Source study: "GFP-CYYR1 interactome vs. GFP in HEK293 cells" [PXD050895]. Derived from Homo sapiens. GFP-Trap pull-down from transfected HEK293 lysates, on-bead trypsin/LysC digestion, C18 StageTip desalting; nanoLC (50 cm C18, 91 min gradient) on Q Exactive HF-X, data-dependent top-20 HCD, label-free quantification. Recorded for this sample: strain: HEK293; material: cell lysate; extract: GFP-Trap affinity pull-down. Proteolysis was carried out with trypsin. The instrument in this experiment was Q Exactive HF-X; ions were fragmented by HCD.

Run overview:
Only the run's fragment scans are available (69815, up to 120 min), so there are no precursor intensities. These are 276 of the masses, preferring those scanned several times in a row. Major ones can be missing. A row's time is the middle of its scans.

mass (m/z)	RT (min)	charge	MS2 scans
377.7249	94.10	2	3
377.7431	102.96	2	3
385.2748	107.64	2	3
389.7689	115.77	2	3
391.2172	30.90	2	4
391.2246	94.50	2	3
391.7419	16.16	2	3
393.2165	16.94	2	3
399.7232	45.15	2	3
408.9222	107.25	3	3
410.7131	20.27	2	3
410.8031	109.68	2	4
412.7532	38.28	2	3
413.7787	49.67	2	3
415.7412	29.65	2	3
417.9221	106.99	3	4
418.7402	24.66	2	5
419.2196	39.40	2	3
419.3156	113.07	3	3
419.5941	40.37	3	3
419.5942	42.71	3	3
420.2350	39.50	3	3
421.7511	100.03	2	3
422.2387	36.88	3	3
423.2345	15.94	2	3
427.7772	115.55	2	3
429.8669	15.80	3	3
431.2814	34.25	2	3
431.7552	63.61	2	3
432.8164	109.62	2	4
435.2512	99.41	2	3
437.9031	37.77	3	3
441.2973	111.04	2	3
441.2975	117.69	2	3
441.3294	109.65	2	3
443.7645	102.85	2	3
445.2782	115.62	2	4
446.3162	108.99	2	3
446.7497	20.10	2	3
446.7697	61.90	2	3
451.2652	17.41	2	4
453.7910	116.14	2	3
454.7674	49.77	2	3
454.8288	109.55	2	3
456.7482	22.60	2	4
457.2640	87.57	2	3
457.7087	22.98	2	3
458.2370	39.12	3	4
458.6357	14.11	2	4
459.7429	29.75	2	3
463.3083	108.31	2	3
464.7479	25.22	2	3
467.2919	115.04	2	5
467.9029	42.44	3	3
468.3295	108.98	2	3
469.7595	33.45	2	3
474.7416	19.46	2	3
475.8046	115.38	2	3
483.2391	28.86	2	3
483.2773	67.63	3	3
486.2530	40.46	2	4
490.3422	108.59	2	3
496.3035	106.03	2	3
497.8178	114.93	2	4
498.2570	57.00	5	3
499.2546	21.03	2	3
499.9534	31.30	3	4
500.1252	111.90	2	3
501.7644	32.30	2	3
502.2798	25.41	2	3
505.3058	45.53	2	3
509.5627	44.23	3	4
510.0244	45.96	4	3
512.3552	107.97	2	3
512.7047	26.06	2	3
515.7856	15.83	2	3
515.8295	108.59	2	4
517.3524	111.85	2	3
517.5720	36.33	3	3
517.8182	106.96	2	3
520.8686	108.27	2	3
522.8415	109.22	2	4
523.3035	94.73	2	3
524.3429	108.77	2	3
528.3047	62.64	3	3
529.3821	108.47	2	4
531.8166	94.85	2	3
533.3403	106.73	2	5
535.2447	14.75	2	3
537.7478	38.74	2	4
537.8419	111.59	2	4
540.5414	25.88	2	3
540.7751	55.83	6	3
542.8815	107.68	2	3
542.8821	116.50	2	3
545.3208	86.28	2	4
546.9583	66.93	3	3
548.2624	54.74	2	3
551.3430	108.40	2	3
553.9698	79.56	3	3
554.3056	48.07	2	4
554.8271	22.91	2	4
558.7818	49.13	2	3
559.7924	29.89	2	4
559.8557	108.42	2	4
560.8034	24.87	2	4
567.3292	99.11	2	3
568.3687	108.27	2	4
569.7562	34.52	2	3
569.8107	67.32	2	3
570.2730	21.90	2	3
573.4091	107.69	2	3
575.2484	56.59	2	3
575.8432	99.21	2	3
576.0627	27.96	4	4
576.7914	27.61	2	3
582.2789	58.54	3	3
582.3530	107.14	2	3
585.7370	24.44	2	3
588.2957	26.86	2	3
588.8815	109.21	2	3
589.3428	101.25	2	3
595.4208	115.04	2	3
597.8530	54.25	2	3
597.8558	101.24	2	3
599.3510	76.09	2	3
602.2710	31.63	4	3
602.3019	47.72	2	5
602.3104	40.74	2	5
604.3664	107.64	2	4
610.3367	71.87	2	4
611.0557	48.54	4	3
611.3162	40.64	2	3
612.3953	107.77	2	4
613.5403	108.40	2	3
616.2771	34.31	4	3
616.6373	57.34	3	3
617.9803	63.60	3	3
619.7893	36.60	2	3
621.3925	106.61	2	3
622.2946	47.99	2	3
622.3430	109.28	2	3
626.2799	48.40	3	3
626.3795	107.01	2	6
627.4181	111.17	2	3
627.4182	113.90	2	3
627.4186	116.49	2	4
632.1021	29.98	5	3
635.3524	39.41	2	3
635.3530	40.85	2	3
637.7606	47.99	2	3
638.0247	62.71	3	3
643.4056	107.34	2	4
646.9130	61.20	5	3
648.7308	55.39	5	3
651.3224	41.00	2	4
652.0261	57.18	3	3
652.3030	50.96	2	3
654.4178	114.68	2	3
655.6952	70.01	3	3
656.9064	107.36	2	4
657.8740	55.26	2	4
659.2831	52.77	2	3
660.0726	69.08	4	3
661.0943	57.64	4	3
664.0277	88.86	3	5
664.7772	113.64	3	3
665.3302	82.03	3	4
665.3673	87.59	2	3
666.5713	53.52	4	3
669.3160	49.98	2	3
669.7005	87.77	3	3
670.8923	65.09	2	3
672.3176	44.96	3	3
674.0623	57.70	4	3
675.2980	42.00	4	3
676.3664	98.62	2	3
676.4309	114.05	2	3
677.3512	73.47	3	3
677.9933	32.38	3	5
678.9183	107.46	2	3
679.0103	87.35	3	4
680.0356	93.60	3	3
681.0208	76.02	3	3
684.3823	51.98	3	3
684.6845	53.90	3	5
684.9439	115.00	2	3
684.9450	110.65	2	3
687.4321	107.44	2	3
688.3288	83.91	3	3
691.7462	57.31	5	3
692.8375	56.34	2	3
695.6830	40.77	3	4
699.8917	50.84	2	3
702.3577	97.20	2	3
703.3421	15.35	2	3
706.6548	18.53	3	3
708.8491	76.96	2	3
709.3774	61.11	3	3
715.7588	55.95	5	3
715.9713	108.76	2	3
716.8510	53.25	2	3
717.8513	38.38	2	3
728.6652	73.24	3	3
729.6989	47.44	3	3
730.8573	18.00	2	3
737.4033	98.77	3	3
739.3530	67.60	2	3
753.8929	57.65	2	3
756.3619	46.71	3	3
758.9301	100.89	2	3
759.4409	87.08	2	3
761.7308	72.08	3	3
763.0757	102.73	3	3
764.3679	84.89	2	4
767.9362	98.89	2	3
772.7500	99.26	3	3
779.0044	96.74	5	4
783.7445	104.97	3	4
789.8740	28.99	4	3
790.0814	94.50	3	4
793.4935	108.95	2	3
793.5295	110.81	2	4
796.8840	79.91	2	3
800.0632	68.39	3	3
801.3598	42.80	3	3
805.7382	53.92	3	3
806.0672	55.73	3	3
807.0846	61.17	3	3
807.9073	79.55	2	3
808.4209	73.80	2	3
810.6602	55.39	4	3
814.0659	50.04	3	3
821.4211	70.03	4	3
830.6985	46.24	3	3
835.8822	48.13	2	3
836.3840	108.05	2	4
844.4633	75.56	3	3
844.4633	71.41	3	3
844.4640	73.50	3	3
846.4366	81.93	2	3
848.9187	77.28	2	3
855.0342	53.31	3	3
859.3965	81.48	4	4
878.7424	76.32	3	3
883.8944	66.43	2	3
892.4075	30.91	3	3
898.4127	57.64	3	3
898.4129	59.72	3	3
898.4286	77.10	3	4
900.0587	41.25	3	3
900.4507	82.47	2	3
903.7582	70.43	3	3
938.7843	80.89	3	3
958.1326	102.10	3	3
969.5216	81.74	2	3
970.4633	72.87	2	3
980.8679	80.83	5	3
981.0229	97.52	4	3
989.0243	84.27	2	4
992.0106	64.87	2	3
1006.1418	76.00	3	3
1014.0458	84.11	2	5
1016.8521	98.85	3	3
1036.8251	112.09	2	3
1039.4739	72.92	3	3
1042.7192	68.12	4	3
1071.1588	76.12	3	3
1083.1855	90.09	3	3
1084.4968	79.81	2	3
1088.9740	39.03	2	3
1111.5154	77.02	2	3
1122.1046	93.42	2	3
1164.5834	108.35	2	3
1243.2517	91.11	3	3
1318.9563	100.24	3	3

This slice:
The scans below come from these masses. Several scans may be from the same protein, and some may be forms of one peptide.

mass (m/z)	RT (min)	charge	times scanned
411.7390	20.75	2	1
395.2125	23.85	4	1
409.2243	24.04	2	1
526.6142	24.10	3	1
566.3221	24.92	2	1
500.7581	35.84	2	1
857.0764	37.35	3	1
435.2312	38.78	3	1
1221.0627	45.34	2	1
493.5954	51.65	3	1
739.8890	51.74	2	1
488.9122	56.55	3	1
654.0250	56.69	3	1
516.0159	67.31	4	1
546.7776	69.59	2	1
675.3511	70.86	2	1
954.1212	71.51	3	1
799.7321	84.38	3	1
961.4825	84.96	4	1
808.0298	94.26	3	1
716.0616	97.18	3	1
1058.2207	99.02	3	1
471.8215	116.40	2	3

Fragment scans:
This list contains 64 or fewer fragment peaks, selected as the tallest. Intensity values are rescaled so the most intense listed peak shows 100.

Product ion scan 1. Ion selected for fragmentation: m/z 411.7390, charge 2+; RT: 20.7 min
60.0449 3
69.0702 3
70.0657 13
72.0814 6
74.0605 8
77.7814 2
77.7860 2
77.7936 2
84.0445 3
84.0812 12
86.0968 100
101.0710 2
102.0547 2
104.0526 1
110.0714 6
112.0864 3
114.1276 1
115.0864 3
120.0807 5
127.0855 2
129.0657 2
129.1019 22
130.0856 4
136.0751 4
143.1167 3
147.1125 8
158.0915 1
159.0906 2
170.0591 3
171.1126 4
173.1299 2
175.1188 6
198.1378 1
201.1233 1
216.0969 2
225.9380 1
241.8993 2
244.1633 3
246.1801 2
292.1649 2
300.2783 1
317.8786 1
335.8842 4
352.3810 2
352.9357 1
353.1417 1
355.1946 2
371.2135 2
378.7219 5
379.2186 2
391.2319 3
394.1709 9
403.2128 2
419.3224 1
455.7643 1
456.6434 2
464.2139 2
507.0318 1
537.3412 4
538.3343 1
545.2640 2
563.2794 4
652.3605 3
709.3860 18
Explained peaks:
mz,ion
147.11,y1 +K
246.18,y2 +V
537.34,y4 +YK
652.36,y5 +D
709.39,y6 +G
355.19,y6++
171.11,b2 +IG
129.10,y1-H2O
130.09,y1-NH3
143.12,a2
292.16,int(YK)
391.23,int(YKV)
464.21,int(GDYK)
72.08,V immonium
84.08,K-NH3 immonium
86.10,L/I immonium
136.08,Y immonium
ID: IGDYKVK
Est. probability: 0.98
From: TGF-beta-activated kinase 1 and MAP3K7-binding protein 1 (TAB1, Q15750)

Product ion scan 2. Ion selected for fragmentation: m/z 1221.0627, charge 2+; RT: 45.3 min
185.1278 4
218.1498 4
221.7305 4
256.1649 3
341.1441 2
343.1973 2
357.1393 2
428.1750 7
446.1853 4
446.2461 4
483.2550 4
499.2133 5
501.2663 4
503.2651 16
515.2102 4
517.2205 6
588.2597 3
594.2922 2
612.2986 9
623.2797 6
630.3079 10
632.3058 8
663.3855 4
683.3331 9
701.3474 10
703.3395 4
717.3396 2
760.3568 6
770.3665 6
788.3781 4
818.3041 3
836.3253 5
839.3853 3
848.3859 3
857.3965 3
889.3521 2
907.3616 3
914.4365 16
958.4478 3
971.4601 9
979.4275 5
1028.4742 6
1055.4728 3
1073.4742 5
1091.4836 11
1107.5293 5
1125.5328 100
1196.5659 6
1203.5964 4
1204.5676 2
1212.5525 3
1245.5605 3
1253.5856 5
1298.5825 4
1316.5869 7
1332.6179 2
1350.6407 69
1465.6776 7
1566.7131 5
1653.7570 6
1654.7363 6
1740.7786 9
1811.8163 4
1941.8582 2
Explained peaks:
mz,ion
218.15,y2 +AK
446.25,y4 +PM
503.27,y5 +G
632.31,y6 +E
703.34,y7 +A
760.36,y8 +G
914.44,y10 +PG
971.46,y11 +G
1028.47,y12 +G
1125.53,y13 +P
1196.57,y14 +A
1253.59,y15 +G
1350.64,y16 +P
1465.68,y17 +D
1566.71,y18 +T
1653.76,y19 +S
1740.78,y20 +S
1811.82,y21 +A
185.13,b2 +AL
256.16,b3 +A
343.20,b4 +S
501.27,b6 +GT
630.31,b7 +E
701.35,b8 +A
788.38,b9 +S
1091.48,b12 +STD
1245.56,b14 +PG
1316.59,b15 +A
1107.53,y13-H2O
1332.62,y16-H2O
483.26,b6-H2O
612.30,b7-H2O
683.33,b8-H2O
770.37,b9-H2O
857.40,b10-H2O
958.45,b11-H2O
1073.47,b12-H2O
1298.58,b15-H2O
1212.55,parent-NH3++
341.14,int(DPGA)
ID: ALASGTEASSTDPGAPGGPGGAEGPMAK
Est. probability: 0.99
From: Ubiquitin-conjugating enzyme E2 S (UBE2S, Q16763)

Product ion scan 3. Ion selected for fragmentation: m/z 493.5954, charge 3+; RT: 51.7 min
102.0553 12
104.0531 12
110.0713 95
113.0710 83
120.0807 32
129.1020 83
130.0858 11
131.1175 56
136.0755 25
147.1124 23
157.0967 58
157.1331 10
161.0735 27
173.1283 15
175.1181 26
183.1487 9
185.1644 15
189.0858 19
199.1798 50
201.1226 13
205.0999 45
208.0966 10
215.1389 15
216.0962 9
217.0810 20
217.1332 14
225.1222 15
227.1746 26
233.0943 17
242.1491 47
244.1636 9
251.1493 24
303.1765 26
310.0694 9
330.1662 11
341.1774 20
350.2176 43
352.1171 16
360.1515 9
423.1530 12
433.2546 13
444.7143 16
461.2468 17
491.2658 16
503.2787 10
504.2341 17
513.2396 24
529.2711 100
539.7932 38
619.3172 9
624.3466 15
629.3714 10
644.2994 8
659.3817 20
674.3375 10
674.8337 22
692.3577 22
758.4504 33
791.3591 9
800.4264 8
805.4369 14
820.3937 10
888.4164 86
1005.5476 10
Explained peaks:
mz,ion
175.12,y1 +R
303.18,y2 +Q
529.27,y4 +PE
644.30,y5 +D
791.36,y6 +F
888.42,y7 +P
444.71,y7++
513.24,y8++ +H
619.32,y10++ +VL
242.15,b2 +LQ
208.10,y3-NH3++
504.23,y8-H2O++
674.34,y11-H2O++
674.83,y11-NH3++
225.12,b2-NH3
350.22,int(VLH)
360.15,int(PFD)
102.06,E immonium
110.07,H immonium
120.08,F immonium
ID: LQVLHPFDPEQR
Est. probability: 0.99
From: E3 ubiquitin-protein ligase makorin-2 (MKRN2, Q9H000)

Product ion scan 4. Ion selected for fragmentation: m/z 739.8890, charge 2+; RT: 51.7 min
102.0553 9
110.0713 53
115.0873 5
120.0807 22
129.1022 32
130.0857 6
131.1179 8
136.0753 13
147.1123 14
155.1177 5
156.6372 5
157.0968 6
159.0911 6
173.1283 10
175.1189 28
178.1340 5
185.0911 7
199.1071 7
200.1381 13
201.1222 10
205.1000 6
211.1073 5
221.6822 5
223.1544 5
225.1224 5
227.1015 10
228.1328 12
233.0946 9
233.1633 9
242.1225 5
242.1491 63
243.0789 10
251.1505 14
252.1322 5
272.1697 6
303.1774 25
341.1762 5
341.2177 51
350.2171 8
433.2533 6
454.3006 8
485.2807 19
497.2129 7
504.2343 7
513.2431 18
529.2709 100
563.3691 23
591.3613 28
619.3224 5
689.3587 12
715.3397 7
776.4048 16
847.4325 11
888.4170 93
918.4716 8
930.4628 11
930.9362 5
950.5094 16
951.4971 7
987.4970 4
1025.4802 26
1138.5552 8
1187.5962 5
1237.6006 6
The same neutral mass as scan 3, at another charge and at about the same time. Shared peaks include scan 3's b2, y1, y2, y4, y7, y8++ and y10++.
Explained peaks:
mz,ion
175.12,y1 +R
303.18,y2 +Q
529.27,y4 +PE
888.42,y7 +PFD
1025.48,y8 +H
513.24,y8++
1138.56,y9 +L
619.32,y10++ +V
242.15,b2 +LQ
341.22,b3 +V
454.30,b4 +L
591.36,b5 +H
950.51,b8 +PFD
504.23,y8-H2O++
225.12,b2-NH3
563.37,a5
199.11,int(PE-CO)
200.14,int(QV-CO)
223.15,int(LH-CO)
227.10,int(PE)
228.13,int(QV)
251.15,int(LH)
350.22,int(VLH)
497.21,int(HPFD)
102.06,E immonium
110.07,H immonium
120.08,F immonium
ID: LQVLHPFDPEQR
Est. probability: 0.99
From: E3 ubiquitin-protein ligase makorin-2 (MKRN2, Q9H000)

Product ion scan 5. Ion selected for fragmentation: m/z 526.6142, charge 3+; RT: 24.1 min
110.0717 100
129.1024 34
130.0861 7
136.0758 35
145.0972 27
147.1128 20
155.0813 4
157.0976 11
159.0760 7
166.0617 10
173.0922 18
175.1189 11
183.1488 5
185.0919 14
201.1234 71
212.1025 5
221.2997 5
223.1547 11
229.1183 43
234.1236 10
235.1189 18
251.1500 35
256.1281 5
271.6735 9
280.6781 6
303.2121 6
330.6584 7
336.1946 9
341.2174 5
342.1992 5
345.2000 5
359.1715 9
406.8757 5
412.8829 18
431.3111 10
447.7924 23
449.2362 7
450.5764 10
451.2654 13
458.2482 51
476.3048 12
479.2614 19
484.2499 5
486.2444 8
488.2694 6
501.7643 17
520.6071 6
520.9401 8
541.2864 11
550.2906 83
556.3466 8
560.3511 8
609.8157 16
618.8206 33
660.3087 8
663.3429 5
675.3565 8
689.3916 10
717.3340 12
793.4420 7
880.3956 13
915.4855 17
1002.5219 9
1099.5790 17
Explained peaks:
mz,ion
147.11,y1 +K
303.21,y2 +R
431.31,y3 +K
560.35,y4 +E
280.68,y4++
689.39,y5 +E
345.20,y5++
915.49,y7 +PE
458.25,y7++
1002.52,y8 +S
501.76,y8++
1099.58,y9 +P
550.29,y9++
618.82,y10++ +H
412.88,y10+++
675.36,y11++ +L
450.58,y11+++
488.27,y12+++ +L
229.12,b2 +DL
342.20,b3 +L
479.26,b4 +H
663.34,b6 +PS
129.10,y1-H2O
130.09,y1-NH3
271.67,y4-H2O++
336.19,y5-H2O++
541.29,y9-H2O++
609.82,y10-H2O++
201.12,a2
451.27,a4
520.61,parent-H2O+++
520.94,parent-NH3+++
157.10,int(PS-CO)
185.09,int(PS)
223.15,int(LH-CO)
235.12,int(HP)
251.15,int(LH)
110.07,H immonium
ID: DLLHPSPEEEKRK
Est. probability: 0.99
From: Small ribosomal subunit protein eS27 (RPS27, P42677)

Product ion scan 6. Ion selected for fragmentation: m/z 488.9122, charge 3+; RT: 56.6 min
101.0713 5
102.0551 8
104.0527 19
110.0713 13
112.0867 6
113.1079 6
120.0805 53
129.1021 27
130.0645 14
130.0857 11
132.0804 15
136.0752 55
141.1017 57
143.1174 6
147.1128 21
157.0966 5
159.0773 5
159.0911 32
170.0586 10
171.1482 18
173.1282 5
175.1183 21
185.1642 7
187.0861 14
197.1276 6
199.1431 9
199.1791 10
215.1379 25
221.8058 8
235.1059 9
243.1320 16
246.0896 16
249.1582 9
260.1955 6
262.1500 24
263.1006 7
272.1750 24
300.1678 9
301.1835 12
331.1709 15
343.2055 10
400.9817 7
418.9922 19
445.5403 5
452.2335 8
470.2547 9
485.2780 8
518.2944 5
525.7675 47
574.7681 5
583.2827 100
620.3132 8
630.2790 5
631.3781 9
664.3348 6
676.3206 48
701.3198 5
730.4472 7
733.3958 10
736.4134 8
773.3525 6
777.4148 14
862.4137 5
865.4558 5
Explained peaks:
mz,ion
175.12,y1 +R
262.15,y2 +S
331.17,y5++ +NRE
452.23,y7++ +IE
525.77,y8++ +F
583.28,y9++ +D
676.32,y10++ +W
300.17,b2 +LW
773.35,y6-NH3
574.77,y9-NH3++
272.18,a2
102.06,E immonium
112.09,R-NH3 immonium
120.08,F immonium
159.09,W immonium
ID: LWDFIENRESR
Est. probability: 0.99
From: E3 ubiquitin-protein ligase makorin-2 (MKRN2, Q9H000)

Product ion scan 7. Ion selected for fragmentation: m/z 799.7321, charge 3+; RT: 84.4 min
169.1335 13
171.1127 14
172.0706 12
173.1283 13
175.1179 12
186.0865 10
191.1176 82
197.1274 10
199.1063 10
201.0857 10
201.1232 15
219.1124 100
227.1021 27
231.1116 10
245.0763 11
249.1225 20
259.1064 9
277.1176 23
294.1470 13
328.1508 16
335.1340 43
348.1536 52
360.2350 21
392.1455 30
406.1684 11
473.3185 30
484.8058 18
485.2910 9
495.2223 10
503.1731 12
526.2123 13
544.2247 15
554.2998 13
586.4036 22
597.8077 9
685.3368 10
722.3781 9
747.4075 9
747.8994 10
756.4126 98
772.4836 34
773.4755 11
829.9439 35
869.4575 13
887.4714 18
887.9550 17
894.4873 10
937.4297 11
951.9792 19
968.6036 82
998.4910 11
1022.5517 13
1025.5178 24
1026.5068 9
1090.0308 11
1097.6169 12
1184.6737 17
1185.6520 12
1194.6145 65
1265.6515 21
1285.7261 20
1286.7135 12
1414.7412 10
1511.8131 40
Explained peaks:
mz,ion
360.24,y3 +GRK
473.32,y4 +L
586.40,y5 +I
772.48,y6 +W
968.60,y8 +PV
484.81,y8++
1184.67,y10 +SE
1285.73,y11 +T
1511.81,y13 +PE
756.41,y13++
829.94,y14++ +F
887.47,y15++ +D
951.98,y16++ +E
1025.52,y17++ +F
1090.03,y18++ +E
219.11,b2 +FA
348.15,b3 +E
495.22,b4 +F
747.41,y13-H2O++
747.90,y13-NH3++
191.12,a2
169.13,int(PV-CO)
171.11,int(LG)
197.13,int(PV)
199.11,int(PE-CO)
201.09,int(AE)
227.10,int(PE)
245.08,int(ED)
249.12,int(EF-CO)
259.11,int(EF-H2O)
277.12,int(EF)
328.15,int(PET)
392.15,int(FED)
544.22,int(PETSE)
ID: FAEFEDFPETSEPVWILGRK
Est. probability: 0.99
From: Cysteine protease ATG4B (ATG4B, Q9Y4P1)

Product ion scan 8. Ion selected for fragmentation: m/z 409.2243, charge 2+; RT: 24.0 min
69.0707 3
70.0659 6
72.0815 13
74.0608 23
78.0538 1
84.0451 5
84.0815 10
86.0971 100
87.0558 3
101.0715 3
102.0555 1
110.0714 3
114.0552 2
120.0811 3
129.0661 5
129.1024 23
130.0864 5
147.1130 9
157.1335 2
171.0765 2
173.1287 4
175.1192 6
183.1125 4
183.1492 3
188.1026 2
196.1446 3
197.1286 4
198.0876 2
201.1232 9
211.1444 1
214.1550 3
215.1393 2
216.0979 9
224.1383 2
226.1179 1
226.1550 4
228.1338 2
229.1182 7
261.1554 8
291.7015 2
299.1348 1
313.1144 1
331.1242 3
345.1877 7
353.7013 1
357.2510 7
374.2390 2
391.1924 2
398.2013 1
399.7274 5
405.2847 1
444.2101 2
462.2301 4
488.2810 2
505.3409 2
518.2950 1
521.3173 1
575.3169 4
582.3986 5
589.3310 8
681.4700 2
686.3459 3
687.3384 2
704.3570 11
Explained peaks:
mz,ion
147.11,y1 +K
261.16,y2 +N
374.24,y3 +L
488.28,y4 +N
589.33,y5 +T
704.36,y6 +D
229.12,b2 +ID
444.21,b4 +TN
129.10,y1-H2O
130.09,y1-NH3
686.35,y6-H2O
687.34,y6-NH3
201.12,a2
188.10,int(TN-CO)
198.09,int(TN-H2O)
216.10,int(TN)
228.13,int(NL)
313.11,int(DTN-H2O)
331.12,int(DTN)
74.06,T immonium
84.08,K-NH3 immonium
86.10,L/I immonium
87.06,N immonium
ID: IDTNLNK
Est. probability: 0.99
From: Succinate dehydrogenase [ubiquinone] iron-sulfur subunit, mitochondrial (SDHB, P21912)

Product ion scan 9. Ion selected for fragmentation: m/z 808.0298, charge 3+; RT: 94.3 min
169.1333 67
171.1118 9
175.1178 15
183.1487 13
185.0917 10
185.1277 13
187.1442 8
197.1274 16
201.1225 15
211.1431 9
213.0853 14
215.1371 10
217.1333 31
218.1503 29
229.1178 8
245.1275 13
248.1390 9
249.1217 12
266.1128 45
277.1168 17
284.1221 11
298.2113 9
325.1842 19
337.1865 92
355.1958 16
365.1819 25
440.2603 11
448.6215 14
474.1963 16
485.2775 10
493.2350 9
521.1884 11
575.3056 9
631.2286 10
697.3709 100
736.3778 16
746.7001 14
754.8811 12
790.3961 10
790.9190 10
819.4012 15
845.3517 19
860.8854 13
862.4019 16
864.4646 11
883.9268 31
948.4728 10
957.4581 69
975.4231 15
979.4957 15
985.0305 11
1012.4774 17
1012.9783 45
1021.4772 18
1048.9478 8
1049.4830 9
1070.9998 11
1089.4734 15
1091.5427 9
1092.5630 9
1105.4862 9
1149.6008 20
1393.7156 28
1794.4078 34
Explained peaks:
mz,ion
175.12,y1 +R
845.35,y7
1089.47,y9 +PF
860.89,y15++
975.42,y18++ +GGD
1048.95,y19++ +F
229.12,b2 +ID
201.12,a2
ID: IDPFGGDPFKGSDPFASDCFFR
Est. probability: 0.90
From: Epidermal growth factor receptor substrate 15 (EPS15, P42566)

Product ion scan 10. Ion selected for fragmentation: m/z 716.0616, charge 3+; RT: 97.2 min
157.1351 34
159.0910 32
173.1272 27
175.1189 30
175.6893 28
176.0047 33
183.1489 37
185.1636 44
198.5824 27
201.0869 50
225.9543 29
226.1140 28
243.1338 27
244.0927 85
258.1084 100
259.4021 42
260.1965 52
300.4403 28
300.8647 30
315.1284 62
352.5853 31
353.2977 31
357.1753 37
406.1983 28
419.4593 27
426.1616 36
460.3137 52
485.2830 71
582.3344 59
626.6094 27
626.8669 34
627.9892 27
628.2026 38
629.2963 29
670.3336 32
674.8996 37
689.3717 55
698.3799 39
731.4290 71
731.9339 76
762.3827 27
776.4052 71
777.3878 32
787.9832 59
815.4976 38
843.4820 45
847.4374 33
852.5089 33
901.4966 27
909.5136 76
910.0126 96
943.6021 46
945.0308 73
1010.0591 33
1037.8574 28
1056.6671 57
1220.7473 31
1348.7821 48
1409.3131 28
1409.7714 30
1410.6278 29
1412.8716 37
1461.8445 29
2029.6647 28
Explained peaks:
mz,ion
260.20,y2 +LK
460.31,y4 +SL
815.50,y7 +QQV
943.60,y8 +K
1056.67,y9 +L
1348.78,y11 +EY
674.90,y11++
1461.84,y12 +I
731.43,y12++
787.98,y13++ +I
909.51,y15++ +DQ
945.03,y16++ +A
258.11,b3 +GAE
843.48,y14-NH3++
426.16,b5-H2O
315.13,int(ADQ)
357.18,int(DQI)
406.20,int(IEY)
731.93,y12++ 13C
910.01,y15++ 13C
ID: GAEADQIIEYLKQQVSLLK
Est. probability: 0.99
From: Aminoacyl tRNA synthase complex-interacting multifunctional protein 1 (AIMP1, Q12904)

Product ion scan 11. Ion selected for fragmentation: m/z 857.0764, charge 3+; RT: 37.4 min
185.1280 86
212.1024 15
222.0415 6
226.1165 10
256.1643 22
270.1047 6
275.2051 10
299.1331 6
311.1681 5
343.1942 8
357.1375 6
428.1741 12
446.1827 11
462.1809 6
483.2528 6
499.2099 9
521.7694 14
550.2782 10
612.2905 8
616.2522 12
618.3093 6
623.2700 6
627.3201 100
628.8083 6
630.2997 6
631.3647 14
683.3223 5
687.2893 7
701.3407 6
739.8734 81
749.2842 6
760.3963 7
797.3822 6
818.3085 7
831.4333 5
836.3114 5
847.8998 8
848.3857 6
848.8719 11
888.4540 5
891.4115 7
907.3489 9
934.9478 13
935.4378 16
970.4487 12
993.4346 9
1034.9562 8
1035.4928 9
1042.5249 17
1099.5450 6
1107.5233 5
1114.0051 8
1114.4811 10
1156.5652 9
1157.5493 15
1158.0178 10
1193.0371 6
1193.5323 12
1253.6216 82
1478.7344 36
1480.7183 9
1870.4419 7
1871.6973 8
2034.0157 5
Compared with scan 2, the neutral mass is about 128.10 Da heavier. Recurring here: scan 2's b2, b3, b4, b7 and b8. Moved by the same mass: scan 2's y5 to 631.36 (y6 here), y6 to 760.40 (y7 here), y7 to 831.43 (y8 here), y8 to 888.45 (y9 here), y10 to 1042.52 (y11 here).
Explained peaks:
mz,ion
275.21,y2 +KK
631.36,y6
760.40,y7 +E
831.43,y8 +A
888.45,y9 +G
1042.52,y11 +PG
521.77,y11++
1099.55,y12 +G
550.28,y12++
1156.57,y13 +G
1253.62,y14 +P
627.32,y14++
1478.73,y17 +PGA
739.87,y17++
797.38,y18++ +D
847.90,y19++ +T
891.41,y20++ +S
934.95,y21++ +S
970.45,y22++ +A
1034.96,y23++ +E
1114.01,y25++ +GT
1157.55,y26++ +S
1193.04,y27++ +A
185.13,b2 +AL
256.16,b3 +A
343.19,b4 +S
630.30,b7 +GTE
701.34,b8 +A
618.31,y14-H2O++
483.25,b6-H2O
612.29,b7-H2O
683.32,b8-H2O
212.10,int(PGG)
226.12,int(PGA)
270.10,int(DPG)
1193.53,y27++ 13C
ID: ALASGTEASSTDPGAPGGPGGAEGPMAKK
Est. probability: 0.99
From: Ubiquitin-conjugating enzyme E2 S (UBE2S, Q16763)

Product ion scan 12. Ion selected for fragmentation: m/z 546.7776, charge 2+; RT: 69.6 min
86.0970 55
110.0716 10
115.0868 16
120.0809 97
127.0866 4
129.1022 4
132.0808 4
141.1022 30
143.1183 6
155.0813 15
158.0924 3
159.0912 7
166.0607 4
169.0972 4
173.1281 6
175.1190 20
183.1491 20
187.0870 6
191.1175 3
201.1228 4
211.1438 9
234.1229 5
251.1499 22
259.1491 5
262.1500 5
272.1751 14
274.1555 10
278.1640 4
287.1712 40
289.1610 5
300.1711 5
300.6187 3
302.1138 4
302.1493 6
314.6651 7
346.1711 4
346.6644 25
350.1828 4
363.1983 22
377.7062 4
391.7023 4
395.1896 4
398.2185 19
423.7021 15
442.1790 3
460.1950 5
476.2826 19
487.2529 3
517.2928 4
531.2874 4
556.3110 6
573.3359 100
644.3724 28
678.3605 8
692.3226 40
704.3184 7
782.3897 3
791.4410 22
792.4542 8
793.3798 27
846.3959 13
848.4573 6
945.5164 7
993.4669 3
Explained peaks:
mz,ion
175.12,y1 +R
289.16,y2 +N
531.29,y4 +IE
678.36,y5 +F
793.38,y6 +D
300.17,b2 +LW
158.09,y1-NH3
272.18,a2
86.10,L/I immonium
120.08,F immonium
159.09,W immonium
ID: LWDFIENR
Est. probability: 0.99
From: E3 ubiquitin-protein ligase makorin-2 (MKRN2, Q9H000)

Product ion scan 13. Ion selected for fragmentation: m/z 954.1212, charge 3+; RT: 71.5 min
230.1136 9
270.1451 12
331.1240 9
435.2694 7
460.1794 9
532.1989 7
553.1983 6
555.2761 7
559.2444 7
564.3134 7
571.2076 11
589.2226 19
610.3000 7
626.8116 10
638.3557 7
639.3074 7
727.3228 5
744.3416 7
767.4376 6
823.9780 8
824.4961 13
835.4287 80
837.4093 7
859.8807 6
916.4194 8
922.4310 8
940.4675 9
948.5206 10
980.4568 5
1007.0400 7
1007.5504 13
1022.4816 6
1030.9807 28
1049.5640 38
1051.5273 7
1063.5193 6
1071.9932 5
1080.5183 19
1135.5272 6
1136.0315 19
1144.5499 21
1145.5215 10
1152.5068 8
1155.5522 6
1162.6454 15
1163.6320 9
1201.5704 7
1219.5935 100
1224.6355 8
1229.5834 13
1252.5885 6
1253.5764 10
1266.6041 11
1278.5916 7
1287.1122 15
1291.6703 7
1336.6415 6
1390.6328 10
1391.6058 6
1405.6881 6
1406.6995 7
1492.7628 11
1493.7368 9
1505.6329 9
Explained peaks:
mz,ion
435.27,y3 +LFR
564.31,y4 +E
922.43,y7 +NED
1152.51,y9 +TE
1253.58,y10 +T
1390.63,y11 +H
1505.63,y12 +D
859.88,y14++ +NV
916.42,y15++ +L
980.46,y16++ +Q
1030.98,y17++ +T
1080.52,y18++ +V
1144.55,y19++ +Q
1229.58,y21++ +GL
1287.11,y22++ +D
1336.64,y23++ +V
1022.48,y17-NH3++
1071.99,y18-NH3++
1135.53,y19-H2O++
1136.03,y19-NH3++
1278.59,y22-NH3++
270.15,b3-H2O
555.28,b6-H2O
ID: STVDGLQVTQLNVDHTTENEDELFR
Est. probability: 0.99
From: TGF-beta-activated kinase 1 and MAP3K7-binding protein 1 (TAB1, Q15750)
Probably mixed in: LATQSNEITIPVTFESR/2 at m/z 953.50, with y5 639.31, y7 835.43, y8 948.52, y9 1049.56, y10 1162.65, y13 1492.76

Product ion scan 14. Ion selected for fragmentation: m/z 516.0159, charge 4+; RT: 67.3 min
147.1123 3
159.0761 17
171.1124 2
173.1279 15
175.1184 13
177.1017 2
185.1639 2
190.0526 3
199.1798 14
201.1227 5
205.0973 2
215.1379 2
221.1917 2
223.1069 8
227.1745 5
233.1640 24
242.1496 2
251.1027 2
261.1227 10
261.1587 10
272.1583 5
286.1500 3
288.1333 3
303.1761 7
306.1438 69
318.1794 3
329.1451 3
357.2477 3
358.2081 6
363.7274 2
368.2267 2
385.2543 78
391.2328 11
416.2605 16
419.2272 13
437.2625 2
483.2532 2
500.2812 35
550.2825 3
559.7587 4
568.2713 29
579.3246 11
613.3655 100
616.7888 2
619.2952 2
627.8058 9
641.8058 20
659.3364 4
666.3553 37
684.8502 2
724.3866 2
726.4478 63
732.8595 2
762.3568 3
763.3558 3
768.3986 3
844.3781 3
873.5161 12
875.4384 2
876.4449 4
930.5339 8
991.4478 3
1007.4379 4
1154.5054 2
Explained peaks:
mz,ion
175.12,y1 +R
303.18,y2 +Q
416.26,y3 +L
579.32,y4 +Y
666.36,y5 +S
568.27,b10++
641.81,b11++ +F
286.15,y2-NH3
876.44,y15-H2O++
559.76,b10-NH3++
732.86,b13-H2O++
ID: KYEGGRELSDFISYLQR
Est. probability: 0.90
From: Protein disulfide-isomerase A3 (PDIA3, P30101)

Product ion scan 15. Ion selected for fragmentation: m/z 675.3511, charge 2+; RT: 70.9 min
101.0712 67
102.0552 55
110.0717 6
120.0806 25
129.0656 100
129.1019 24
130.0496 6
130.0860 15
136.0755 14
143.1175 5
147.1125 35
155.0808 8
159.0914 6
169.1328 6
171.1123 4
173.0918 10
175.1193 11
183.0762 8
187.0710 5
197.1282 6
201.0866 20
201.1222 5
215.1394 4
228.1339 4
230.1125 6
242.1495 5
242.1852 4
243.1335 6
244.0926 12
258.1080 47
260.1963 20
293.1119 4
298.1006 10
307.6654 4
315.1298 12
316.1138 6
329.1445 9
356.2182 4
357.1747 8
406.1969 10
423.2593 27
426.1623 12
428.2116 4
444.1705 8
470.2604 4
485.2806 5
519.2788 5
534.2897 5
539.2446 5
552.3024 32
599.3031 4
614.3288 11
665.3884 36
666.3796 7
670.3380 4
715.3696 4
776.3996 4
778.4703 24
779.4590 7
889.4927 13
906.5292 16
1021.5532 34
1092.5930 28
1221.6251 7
Compared with scan 10, this peptide measures about 796.48 Da lighter. Recurring here: that scan's b3 and y2. Moved by the same mass: that scan's y11 to 552.30 (y4 here).
Explained peaks:
mz,ion
147.11,y1 +K
260.20,y2 +L
423.26,y3 +Y
552.30,y4 +E
665.39,y5 +I
778.47,y6 +I
906.53,y7 +Q
1021.55,y8 +D
1092.59,y9 +A
1221.63,y10 +E
129.07,b2 +GA
258.11,b3 +E
329.14,b4 +A
444.17,b5 +D
129.10,y1-H2O
130.09,y1-NH3
242.19,y2-H2O
534.29,y4-H2O
889.49,y7-NH3
426.16,b5-H2O
101.07,a2
230.11,a3
173.09,int(AE-CO)
183.08,int(AE-H2O)
187.07,int(AD)
201.09,int(AE)
215.14,int(IE-CO)
242.15,int(QI)
243.13,int(IE)
244.09,int(DQ)
293.11,int(EY)
298.10,int(EAD-H2O)
315.13,int(ADQ)
316.11,int(EAD)
356.22,int(IIE)
357.17,int(DQI)
406.20,int(IEY)
428.21,int(ADQI)
470.26,int(DQII)
519.28,int(IIEY)
102.06,E immonium
136.08,Y immonium
ID: GAEADQIIEYLK
Est. probability: 0.99
From: Aminoacyl tRNA synthase complex-interacting multifunctional protein 1 (AIMP1, Q12904)

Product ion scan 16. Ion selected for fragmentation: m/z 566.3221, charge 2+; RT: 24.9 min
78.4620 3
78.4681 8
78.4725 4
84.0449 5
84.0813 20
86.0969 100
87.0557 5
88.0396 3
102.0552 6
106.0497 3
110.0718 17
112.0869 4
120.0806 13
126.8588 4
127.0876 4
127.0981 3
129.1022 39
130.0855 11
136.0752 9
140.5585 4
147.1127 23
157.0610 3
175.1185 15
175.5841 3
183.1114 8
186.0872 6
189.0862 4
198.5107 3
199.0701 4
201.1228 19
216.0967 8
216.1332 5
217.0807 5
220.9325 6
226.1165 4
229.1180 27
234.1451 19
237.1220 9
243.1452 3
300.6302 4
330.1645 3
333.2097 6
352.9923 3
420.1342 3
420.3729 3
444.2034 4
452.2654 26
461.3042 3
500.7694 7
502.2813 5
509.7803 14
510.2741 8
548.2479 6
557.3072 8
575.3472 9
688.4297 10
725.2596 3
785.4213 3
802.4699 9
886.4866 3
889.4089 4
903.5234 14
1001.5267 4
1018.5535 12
Relative to scan 8, the neutral mass is about 314.20 Da heavier. The peaks in common include scan 8's b2, b4 and y1. Moved by the same mass: scan 8's y2 to 575.35 (y5 here), y3 to 688.43 (y6 here), y4 to 802.47 (y7 here), y5 to 903.52 (y8 here), y6 to 1018.55 (y9 here).
Explained peaks:
mz,ion
147.11,y1 +K
234.15,y2 +S
333.21,y3 +V
461.30,y4 +K
575.35,y5 +N
688.43,y6 +L
802.47,y7 +N
903.52,y8 +T
452.27,y8++
1018.55,y9 +D
509.78,y9++
229.12,b2 +ID
330.16,b3 +T
444.20,b4 +N
129.10,y1-H2O
130.09,y1-NH3
216.13,y2-H2O
886.49,y8-NH3
1001.53,y9-NH3
500.77,y9-H2O++
201.12,a2
557.31,parent-H2O++
189.09,int(DT-CO)
199.07,int(DT-H2O)
216.10,int(TN)
217.08,int(DT)
243.15,int(NK)
84.08,K-NH3 immonium
86.10,L/I immonium
87.06,N immonium
88.04,D immonium
ID: IDTNLNKVSK
Est. probability: 0.99
From: Succinate dehydrogenase [ubiquinone] iron-sulfur subunit, mitochondrial (SDHB, P21912)

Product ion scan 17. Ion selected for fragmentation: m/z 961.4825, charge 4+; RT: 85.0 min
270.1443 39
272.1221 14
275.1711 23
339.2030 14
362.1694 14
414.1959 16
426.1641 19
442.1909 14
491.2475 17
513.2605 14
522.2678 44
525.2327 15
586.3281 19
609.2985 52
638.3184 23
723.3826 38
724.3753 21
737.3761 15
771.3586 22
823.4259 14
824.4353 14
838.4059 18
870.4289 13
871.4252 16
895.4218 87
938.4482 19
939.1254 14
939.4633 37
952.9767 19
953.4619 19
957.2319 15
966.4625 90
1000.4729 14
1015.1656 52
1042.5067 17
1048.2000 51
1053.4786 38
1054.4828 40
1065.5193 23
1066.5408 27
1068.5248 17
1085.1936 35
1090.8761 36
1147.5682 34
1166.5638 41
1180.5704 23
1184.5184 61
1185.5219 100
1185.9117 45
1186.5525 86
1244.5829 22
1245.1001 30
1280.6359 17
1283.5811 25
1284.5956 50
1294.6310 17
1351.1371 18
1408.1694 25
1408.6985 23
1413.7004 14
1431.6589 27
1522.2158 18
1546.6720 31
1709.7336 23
Explained peaks:
mz,ion
275.17,y3 +AGK
952.98,y17++
1244.58,y22++
1351.14,y24++ +NV
1522.22,y27++ +TQL
1015.17,y27+++
1048.20,y28+++ +V
1090.88,y29+++ +Q
1147.57,y31+++ +GL
1185.91,y32+++ +D
270.14,b3-H2O
442.19,b5-H2O
957.23,parent-NH3++++
ID: STVDGLQVTQLNVDHTTENEDELFRLSQLGLDAGK
Est. probability: 0.90
From: TGF-beta-activated kinase 1 and MAP3K7-binding protein 1 (TAB1, Q15750)

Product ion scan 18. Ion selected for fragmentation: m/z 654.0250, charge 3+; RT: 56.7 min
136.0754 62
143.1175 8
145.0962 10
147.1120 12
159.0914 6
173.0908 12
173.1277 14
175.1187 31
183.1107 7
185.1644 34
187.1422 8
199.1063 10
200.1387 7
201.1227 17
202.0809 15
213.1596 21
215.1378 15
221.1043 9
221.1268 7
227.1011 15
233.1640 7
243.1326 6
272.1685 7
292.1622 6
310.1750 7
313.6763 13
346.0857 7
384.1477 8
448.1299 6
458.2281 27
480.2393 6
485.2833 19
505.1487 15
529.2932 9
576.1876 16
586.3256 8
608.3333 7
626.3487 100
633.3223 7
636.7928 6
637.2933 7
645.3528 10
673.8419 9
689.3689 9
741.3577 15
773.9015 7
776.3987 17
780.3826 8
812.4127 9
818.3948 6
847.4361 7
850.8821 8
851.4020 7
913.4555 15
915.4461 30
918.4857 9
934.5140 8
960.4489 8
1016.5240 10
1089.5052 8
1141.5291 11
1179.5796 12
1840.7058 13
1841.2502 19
Explained peaks:
mz,ion
147.11,y1 +K
529.29,y5
626.35,y6 +P
313.68,y6++
812.41,y8 +AD
913.46,y9 +T
213.16,b2 +LV
934.51,b8
608.33,y6-H2O
185.16,a2
480.24,int(PPDGI)
136.08,Y immonium
ID: LVYKEVTTLTADPPDGIK
Est. probability: 0.90
From: Ubiquitin-conjugating enzyme E2 S (UBE2S, Q16763)

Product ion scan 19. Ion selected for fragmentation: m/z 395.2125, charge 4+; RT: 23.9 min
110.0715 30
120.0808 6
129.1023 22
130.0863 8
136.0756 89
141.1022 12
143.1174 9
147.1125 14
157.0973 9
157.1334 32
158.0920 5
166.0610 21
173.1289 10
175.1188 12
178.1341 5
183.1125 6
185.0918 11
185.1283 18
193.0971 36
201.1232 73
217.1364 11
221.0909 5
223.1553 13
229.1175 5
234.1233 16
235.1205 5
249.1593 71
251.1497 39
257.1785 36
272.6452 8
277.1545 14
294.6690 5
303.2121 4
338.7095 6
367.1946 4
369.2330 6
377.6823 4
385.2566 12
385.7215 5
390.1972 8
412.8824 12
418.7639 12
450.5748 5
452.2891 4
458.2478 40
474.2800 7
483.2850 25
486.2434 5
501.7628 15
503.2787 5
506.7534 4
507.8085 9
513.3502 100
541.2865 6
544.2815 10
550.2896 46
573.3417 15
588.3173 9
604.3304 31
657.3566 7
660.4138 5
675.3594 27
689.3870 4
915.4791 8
The same neutral mass as scan 5, in a different charge state and at about the same time. Recurring here: that scan's y5, y7, y7++, y8++, y9++, y10+++, y11++ and y11+++.
Explained peaks:
mz,ion
147.11,y1 +K
303.21,y2 +R
689.39,y5 +EEK
915.48,y7 +PE
458.25,y7++
501.76,y8++ +S
550.29,y9++ +P
367.19,y9+++
412.88,y10+++ +H
675.36,y11++ +L
450.57,y11+++
229.12,b2 +DL
129.10,y1-H2O
130.09,y1-NH3
541.29,y9-H2O++
201.12,a2
110.07,H immonium
ID: DLLHPSPEEEKRK
Est. probability: 0.99
From: Small ribosomal subunit protein eS27 (RPS27, P42677)

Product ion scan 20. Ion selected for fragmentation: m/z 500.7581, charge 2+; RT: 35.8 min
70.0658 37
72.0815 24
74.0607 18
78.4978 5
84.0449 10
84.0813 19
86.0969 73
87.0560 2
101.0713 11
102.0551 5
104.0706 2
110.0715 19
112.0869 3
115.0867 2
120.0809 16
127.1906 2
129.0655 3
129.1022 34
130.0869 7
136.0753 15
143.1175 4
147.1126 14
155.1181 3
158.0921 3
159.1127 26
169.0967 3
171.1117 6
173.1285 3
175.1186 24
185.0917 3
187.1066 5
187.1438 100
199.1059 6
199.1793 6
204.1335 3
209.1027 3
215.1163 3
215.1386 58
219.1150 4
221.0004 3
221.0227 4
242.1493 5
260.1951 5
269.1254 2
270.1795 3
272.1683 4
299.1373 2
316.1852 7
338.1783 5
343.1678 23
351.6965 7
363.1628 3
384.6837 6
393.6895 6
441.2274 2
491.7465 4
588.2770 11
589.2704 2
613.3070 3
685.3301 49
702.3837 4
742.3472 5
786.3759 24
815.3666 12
Explained peaks:
mz,ion
175.12,y1 +R
338.18,y2 +Y
588.28,y4 +SY
685.33,y5 +P
343.17,y5++
786.38,y6 +T
393.69,y6++
215.14,b2 +TL
316.19,b3 +T
158.09,y1-NH3
384.68,y6-H2O++
441.23,y7-H2O++
74.06,a1
187.14,a2
491.75,parent-H2O++
171.11,int(TP-CO)
185.09,int(PS)
199.11,int(TP)
70.07,P immonium
86.10,L/I immonium
112.09,R-NH3 immonium
136.08,Y immonium
ID: TLTPSYYR
Est. probability: 0.99
From: Ras-related protein Rab-18 (RAB18, Q9NP72)

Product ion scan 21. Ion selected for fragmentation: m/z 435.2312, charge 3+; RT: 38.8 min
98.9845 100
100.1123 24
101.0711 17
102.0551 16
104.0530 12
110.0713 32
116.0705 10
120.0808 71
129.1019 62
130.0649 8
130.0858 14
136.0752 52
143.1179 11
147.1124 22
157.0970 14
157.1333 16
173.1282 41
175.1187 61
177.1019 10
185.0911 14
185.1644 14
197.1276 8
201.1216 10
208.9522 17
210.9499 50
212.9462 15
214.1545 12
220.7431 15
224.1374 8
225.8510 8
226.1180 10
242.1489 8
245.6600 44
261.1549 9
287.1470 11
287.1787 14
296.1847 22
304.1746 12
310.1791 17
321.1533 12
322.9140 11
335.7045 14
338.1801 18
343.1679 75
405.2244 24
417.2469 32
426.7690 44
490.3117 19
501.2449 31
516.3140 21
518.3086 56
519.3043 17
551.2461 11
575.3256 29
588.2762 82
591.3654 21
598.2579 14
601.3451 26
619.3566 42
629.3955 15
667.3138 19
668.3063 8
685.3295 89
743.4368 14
Against scan 20, the neutral mass is about 303.17 Da heavier. Shared peaks include scan 20's y1, y2, y4, y5 and y5++. Shifted by that mass: that scan's b2 to 518.31 (b4 here), b3 to 619.36 (b5 here).
Explained peaks:
mz,ion
175.12,y1 +R
338.18,y2 +Y
501.24,y3 +Y
588.28,y4 +S
685.33,y5 +P
343.17,y5++
304.17,b2 +FR
405.22,b3 +T
518.31,b4 +L
619.36,b5 +T
310.18,b5++
321.15,y2-NH3
667.31,y5-H2O
668.31,y5-NH3
287.15,b2-NH3
601.35,b5-H2O
490.31,a4
157.10,int(PS-CO)
185.09,int(PS)
120.08,F immonium
136.08,Y immonium
ID: FRTLTPSYYR
Est. probability: 0.99
From: Ras-related protein Rab-18 (RAB18, Q9NP72)

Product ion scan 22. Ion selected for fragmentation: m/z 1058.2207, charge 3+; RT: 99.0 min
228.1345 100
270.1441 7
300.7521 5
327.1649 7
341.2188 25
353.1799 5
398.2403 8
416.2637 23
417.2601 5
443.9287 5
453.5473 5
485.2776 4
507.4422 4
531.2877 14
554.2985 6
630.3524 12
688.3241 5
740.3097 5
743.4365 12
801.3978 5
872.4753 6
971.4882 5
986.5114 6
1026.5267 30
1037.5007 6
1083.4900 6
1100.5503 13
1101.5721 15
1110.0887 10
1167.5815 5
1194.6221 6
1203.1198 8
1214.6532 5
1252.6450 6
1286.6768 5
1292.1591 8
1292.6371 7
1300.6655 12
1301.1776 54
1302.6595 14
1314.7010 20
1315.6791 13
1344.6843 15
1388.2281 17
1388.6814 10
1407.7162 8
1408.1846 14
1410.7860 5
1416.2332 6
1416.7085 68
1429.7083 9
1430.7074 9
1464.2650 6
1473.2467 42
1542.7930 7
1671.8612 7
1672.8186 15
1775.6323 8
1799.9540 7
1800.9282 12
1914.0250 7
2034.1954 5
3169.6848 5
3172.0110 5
Explained peaks:
mz,ion
416.26,y3 +LQR
531.29,y4 +D
630.35,y5 +V
743.44,y6 +I
872.48,y7 +E
986.51,y8 +N
1214.65,y10 +LN[Deamidated]
1315.68,y11 +T
1430.71,y12 +D
1672.82,y14 +EL
1800.93,y15 +K
1914.03,y16 +I
1110.09,y19++ +FSA
1167.58,y20++ +D
1203.12,y21++ +A
1252.65,y22++ +V
1301.18,y23++ +P
1344.68,y24++ +S
1388.23,y25++ +S
1416.71,y26++ +G
1473.25,y27++ +I
228.13,b2 +NI
341.22,b3 +I
398.24,b4 +G
485.28,b5 +S
1101.57,b11
1194.62,y21-NH3++
1292.16,y23-H2O++
1292.64,y23-NH3++
1407.72,y26-H2O++
1408.18,y26-NH3++
1464.27,y27-H2O++
554.30,b6-H2O
971.49,b19-NH3++
ID: NIIGSSPVADFSAIKELDTLN[Deamidated]NEIVDLQR
Est. probability: 0.40
Competing matches: NIIGSSPVADFSAIKELDTLNN[Deamidated]EIVDLQR (0.05)
From: Epidermal growth factor receptor substrate 15 (EPS15, P42566), if the peptide is right

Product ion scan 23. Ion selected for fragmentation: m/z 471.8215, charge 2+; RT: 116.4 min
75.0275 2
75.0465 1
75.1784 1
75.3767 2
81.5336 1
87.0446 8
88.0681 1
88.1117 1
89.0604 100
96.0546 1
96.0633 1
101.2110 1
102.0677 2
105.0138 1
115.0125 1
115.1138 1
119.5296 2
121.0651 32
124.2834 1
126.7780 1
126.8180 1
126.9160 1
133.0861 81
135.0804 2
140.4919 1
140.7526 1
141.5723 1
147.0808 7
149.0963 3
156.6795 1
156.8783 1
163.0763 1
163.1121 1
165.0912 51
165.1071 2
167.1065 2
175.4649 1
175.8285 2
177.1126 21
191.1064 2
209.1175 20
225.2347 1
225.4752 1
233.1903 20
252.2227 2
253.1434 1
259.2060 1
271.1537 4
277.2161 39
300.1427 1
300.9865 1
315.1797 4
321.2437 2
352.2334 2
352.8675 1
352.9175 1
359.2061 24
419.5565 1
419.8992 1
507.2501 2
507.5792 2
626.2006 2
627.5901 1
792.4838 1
Explained peaks: no ion series assigned
ID: unassigned

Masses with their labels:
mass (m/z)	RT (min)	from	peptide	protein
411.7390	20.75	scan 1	IGDYKVK	TAB1
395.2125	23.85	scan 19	DLLHPSPEEEKRK	RPS27
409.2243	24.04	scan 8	IDTNLNK	SDHB
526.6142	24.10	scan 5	DLLHPSPEEEKRK	RPS27
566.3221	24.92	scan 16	IDTNLNKVSK	SDHB
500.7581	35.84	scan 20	TLTPSYYR	RAB18
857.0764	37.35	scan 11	ALASGTEASSTDPGAPGGPGGAEGPMAKK	UBE2S
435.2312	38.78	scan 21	FRTLTPSYYR	RAB18
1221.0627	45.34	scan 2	ALASGTEASSTDPGAPGGPGGAEGPMAK	UBE2S
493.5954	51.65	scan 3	LQVLHPFDPEQR	MKRN2
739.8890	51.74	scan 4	LQVLHPFDPEQR	MKRN2
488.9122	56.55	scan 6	LWDFIENRESR	MKRN2
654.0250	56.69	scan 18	LVYKEVTTLTADPPDGIK	UBE2S
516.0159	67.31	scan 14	KYEGGRELSDFISYLQR	PDIA3
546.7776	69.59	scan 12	LWDFIENR	MKRN2
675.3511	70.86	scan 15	GAEADQIIEYLK	AIMP1
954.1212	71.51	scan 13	STVDGLQVTQLNVDHTTENEDELFR	TAB1
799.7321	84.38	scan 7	FAEFEDFPETSEPVWILGRK	ATG4B
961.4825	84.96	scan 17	STVDGLQVTQLNVDHTTENEDELFRLSQLGLDAGK	TAB1
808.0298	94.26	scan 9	IDPFGGDPFKGSDPFASDCFFR	EPS15
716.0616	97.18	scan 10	GAEADQIIEYLKQQVSLLK	AIMP1
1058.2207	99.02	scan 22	NIIGSSPVADFSAIKELDTLN[Deamidated]NEIVDLQR (only a guess)	EPS15, if the peptide is right
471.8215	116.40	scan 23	unassigned	-

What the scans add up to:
- Scans 1, 13 and 17: 3 peptides of TGF-beta-activated kinase 1 and MAP3K7-binding protein 1 (TAB1, Q15750). These scans cover residues 193-227 and 243-249 of its 504 residues.
- Scans 2, 11 and 18: 3 peptides of Ubiquitin-conjugating enzyme E2 S (UBE2S, Q16763). These scans cover residues 15-32 and 170-198 of its 222 residues.
- Scans 3, 4, 6 and 12: 3 peptides of E3 ubiquitin-protein ligase makorin-2 (MKRN2, Q9H000). These scans cover residues 198-209 and 378-388 of its 416 residues.
- Scans 8 and 16: 2 peptides of Succinate dehydrogenase [ubiquinone] iron-sulfur subunit, mitochondrial (SDHB, P21912). These scans cover residues 117-126 of its 280 residues.
- Scans 10 and 15: 2 peptides of Aminoacyl tRNA synthase complex-interacting multifunctional protein 1 (AIMP1, Q12904). These scans cover residues 15-33 of its 312 residues.
- Scans 20 and 21: 2 peptides of Ras-related protein Rab-18 (RAB18, Q9NP72). These scans cover residues 70-79 of its 206 residues.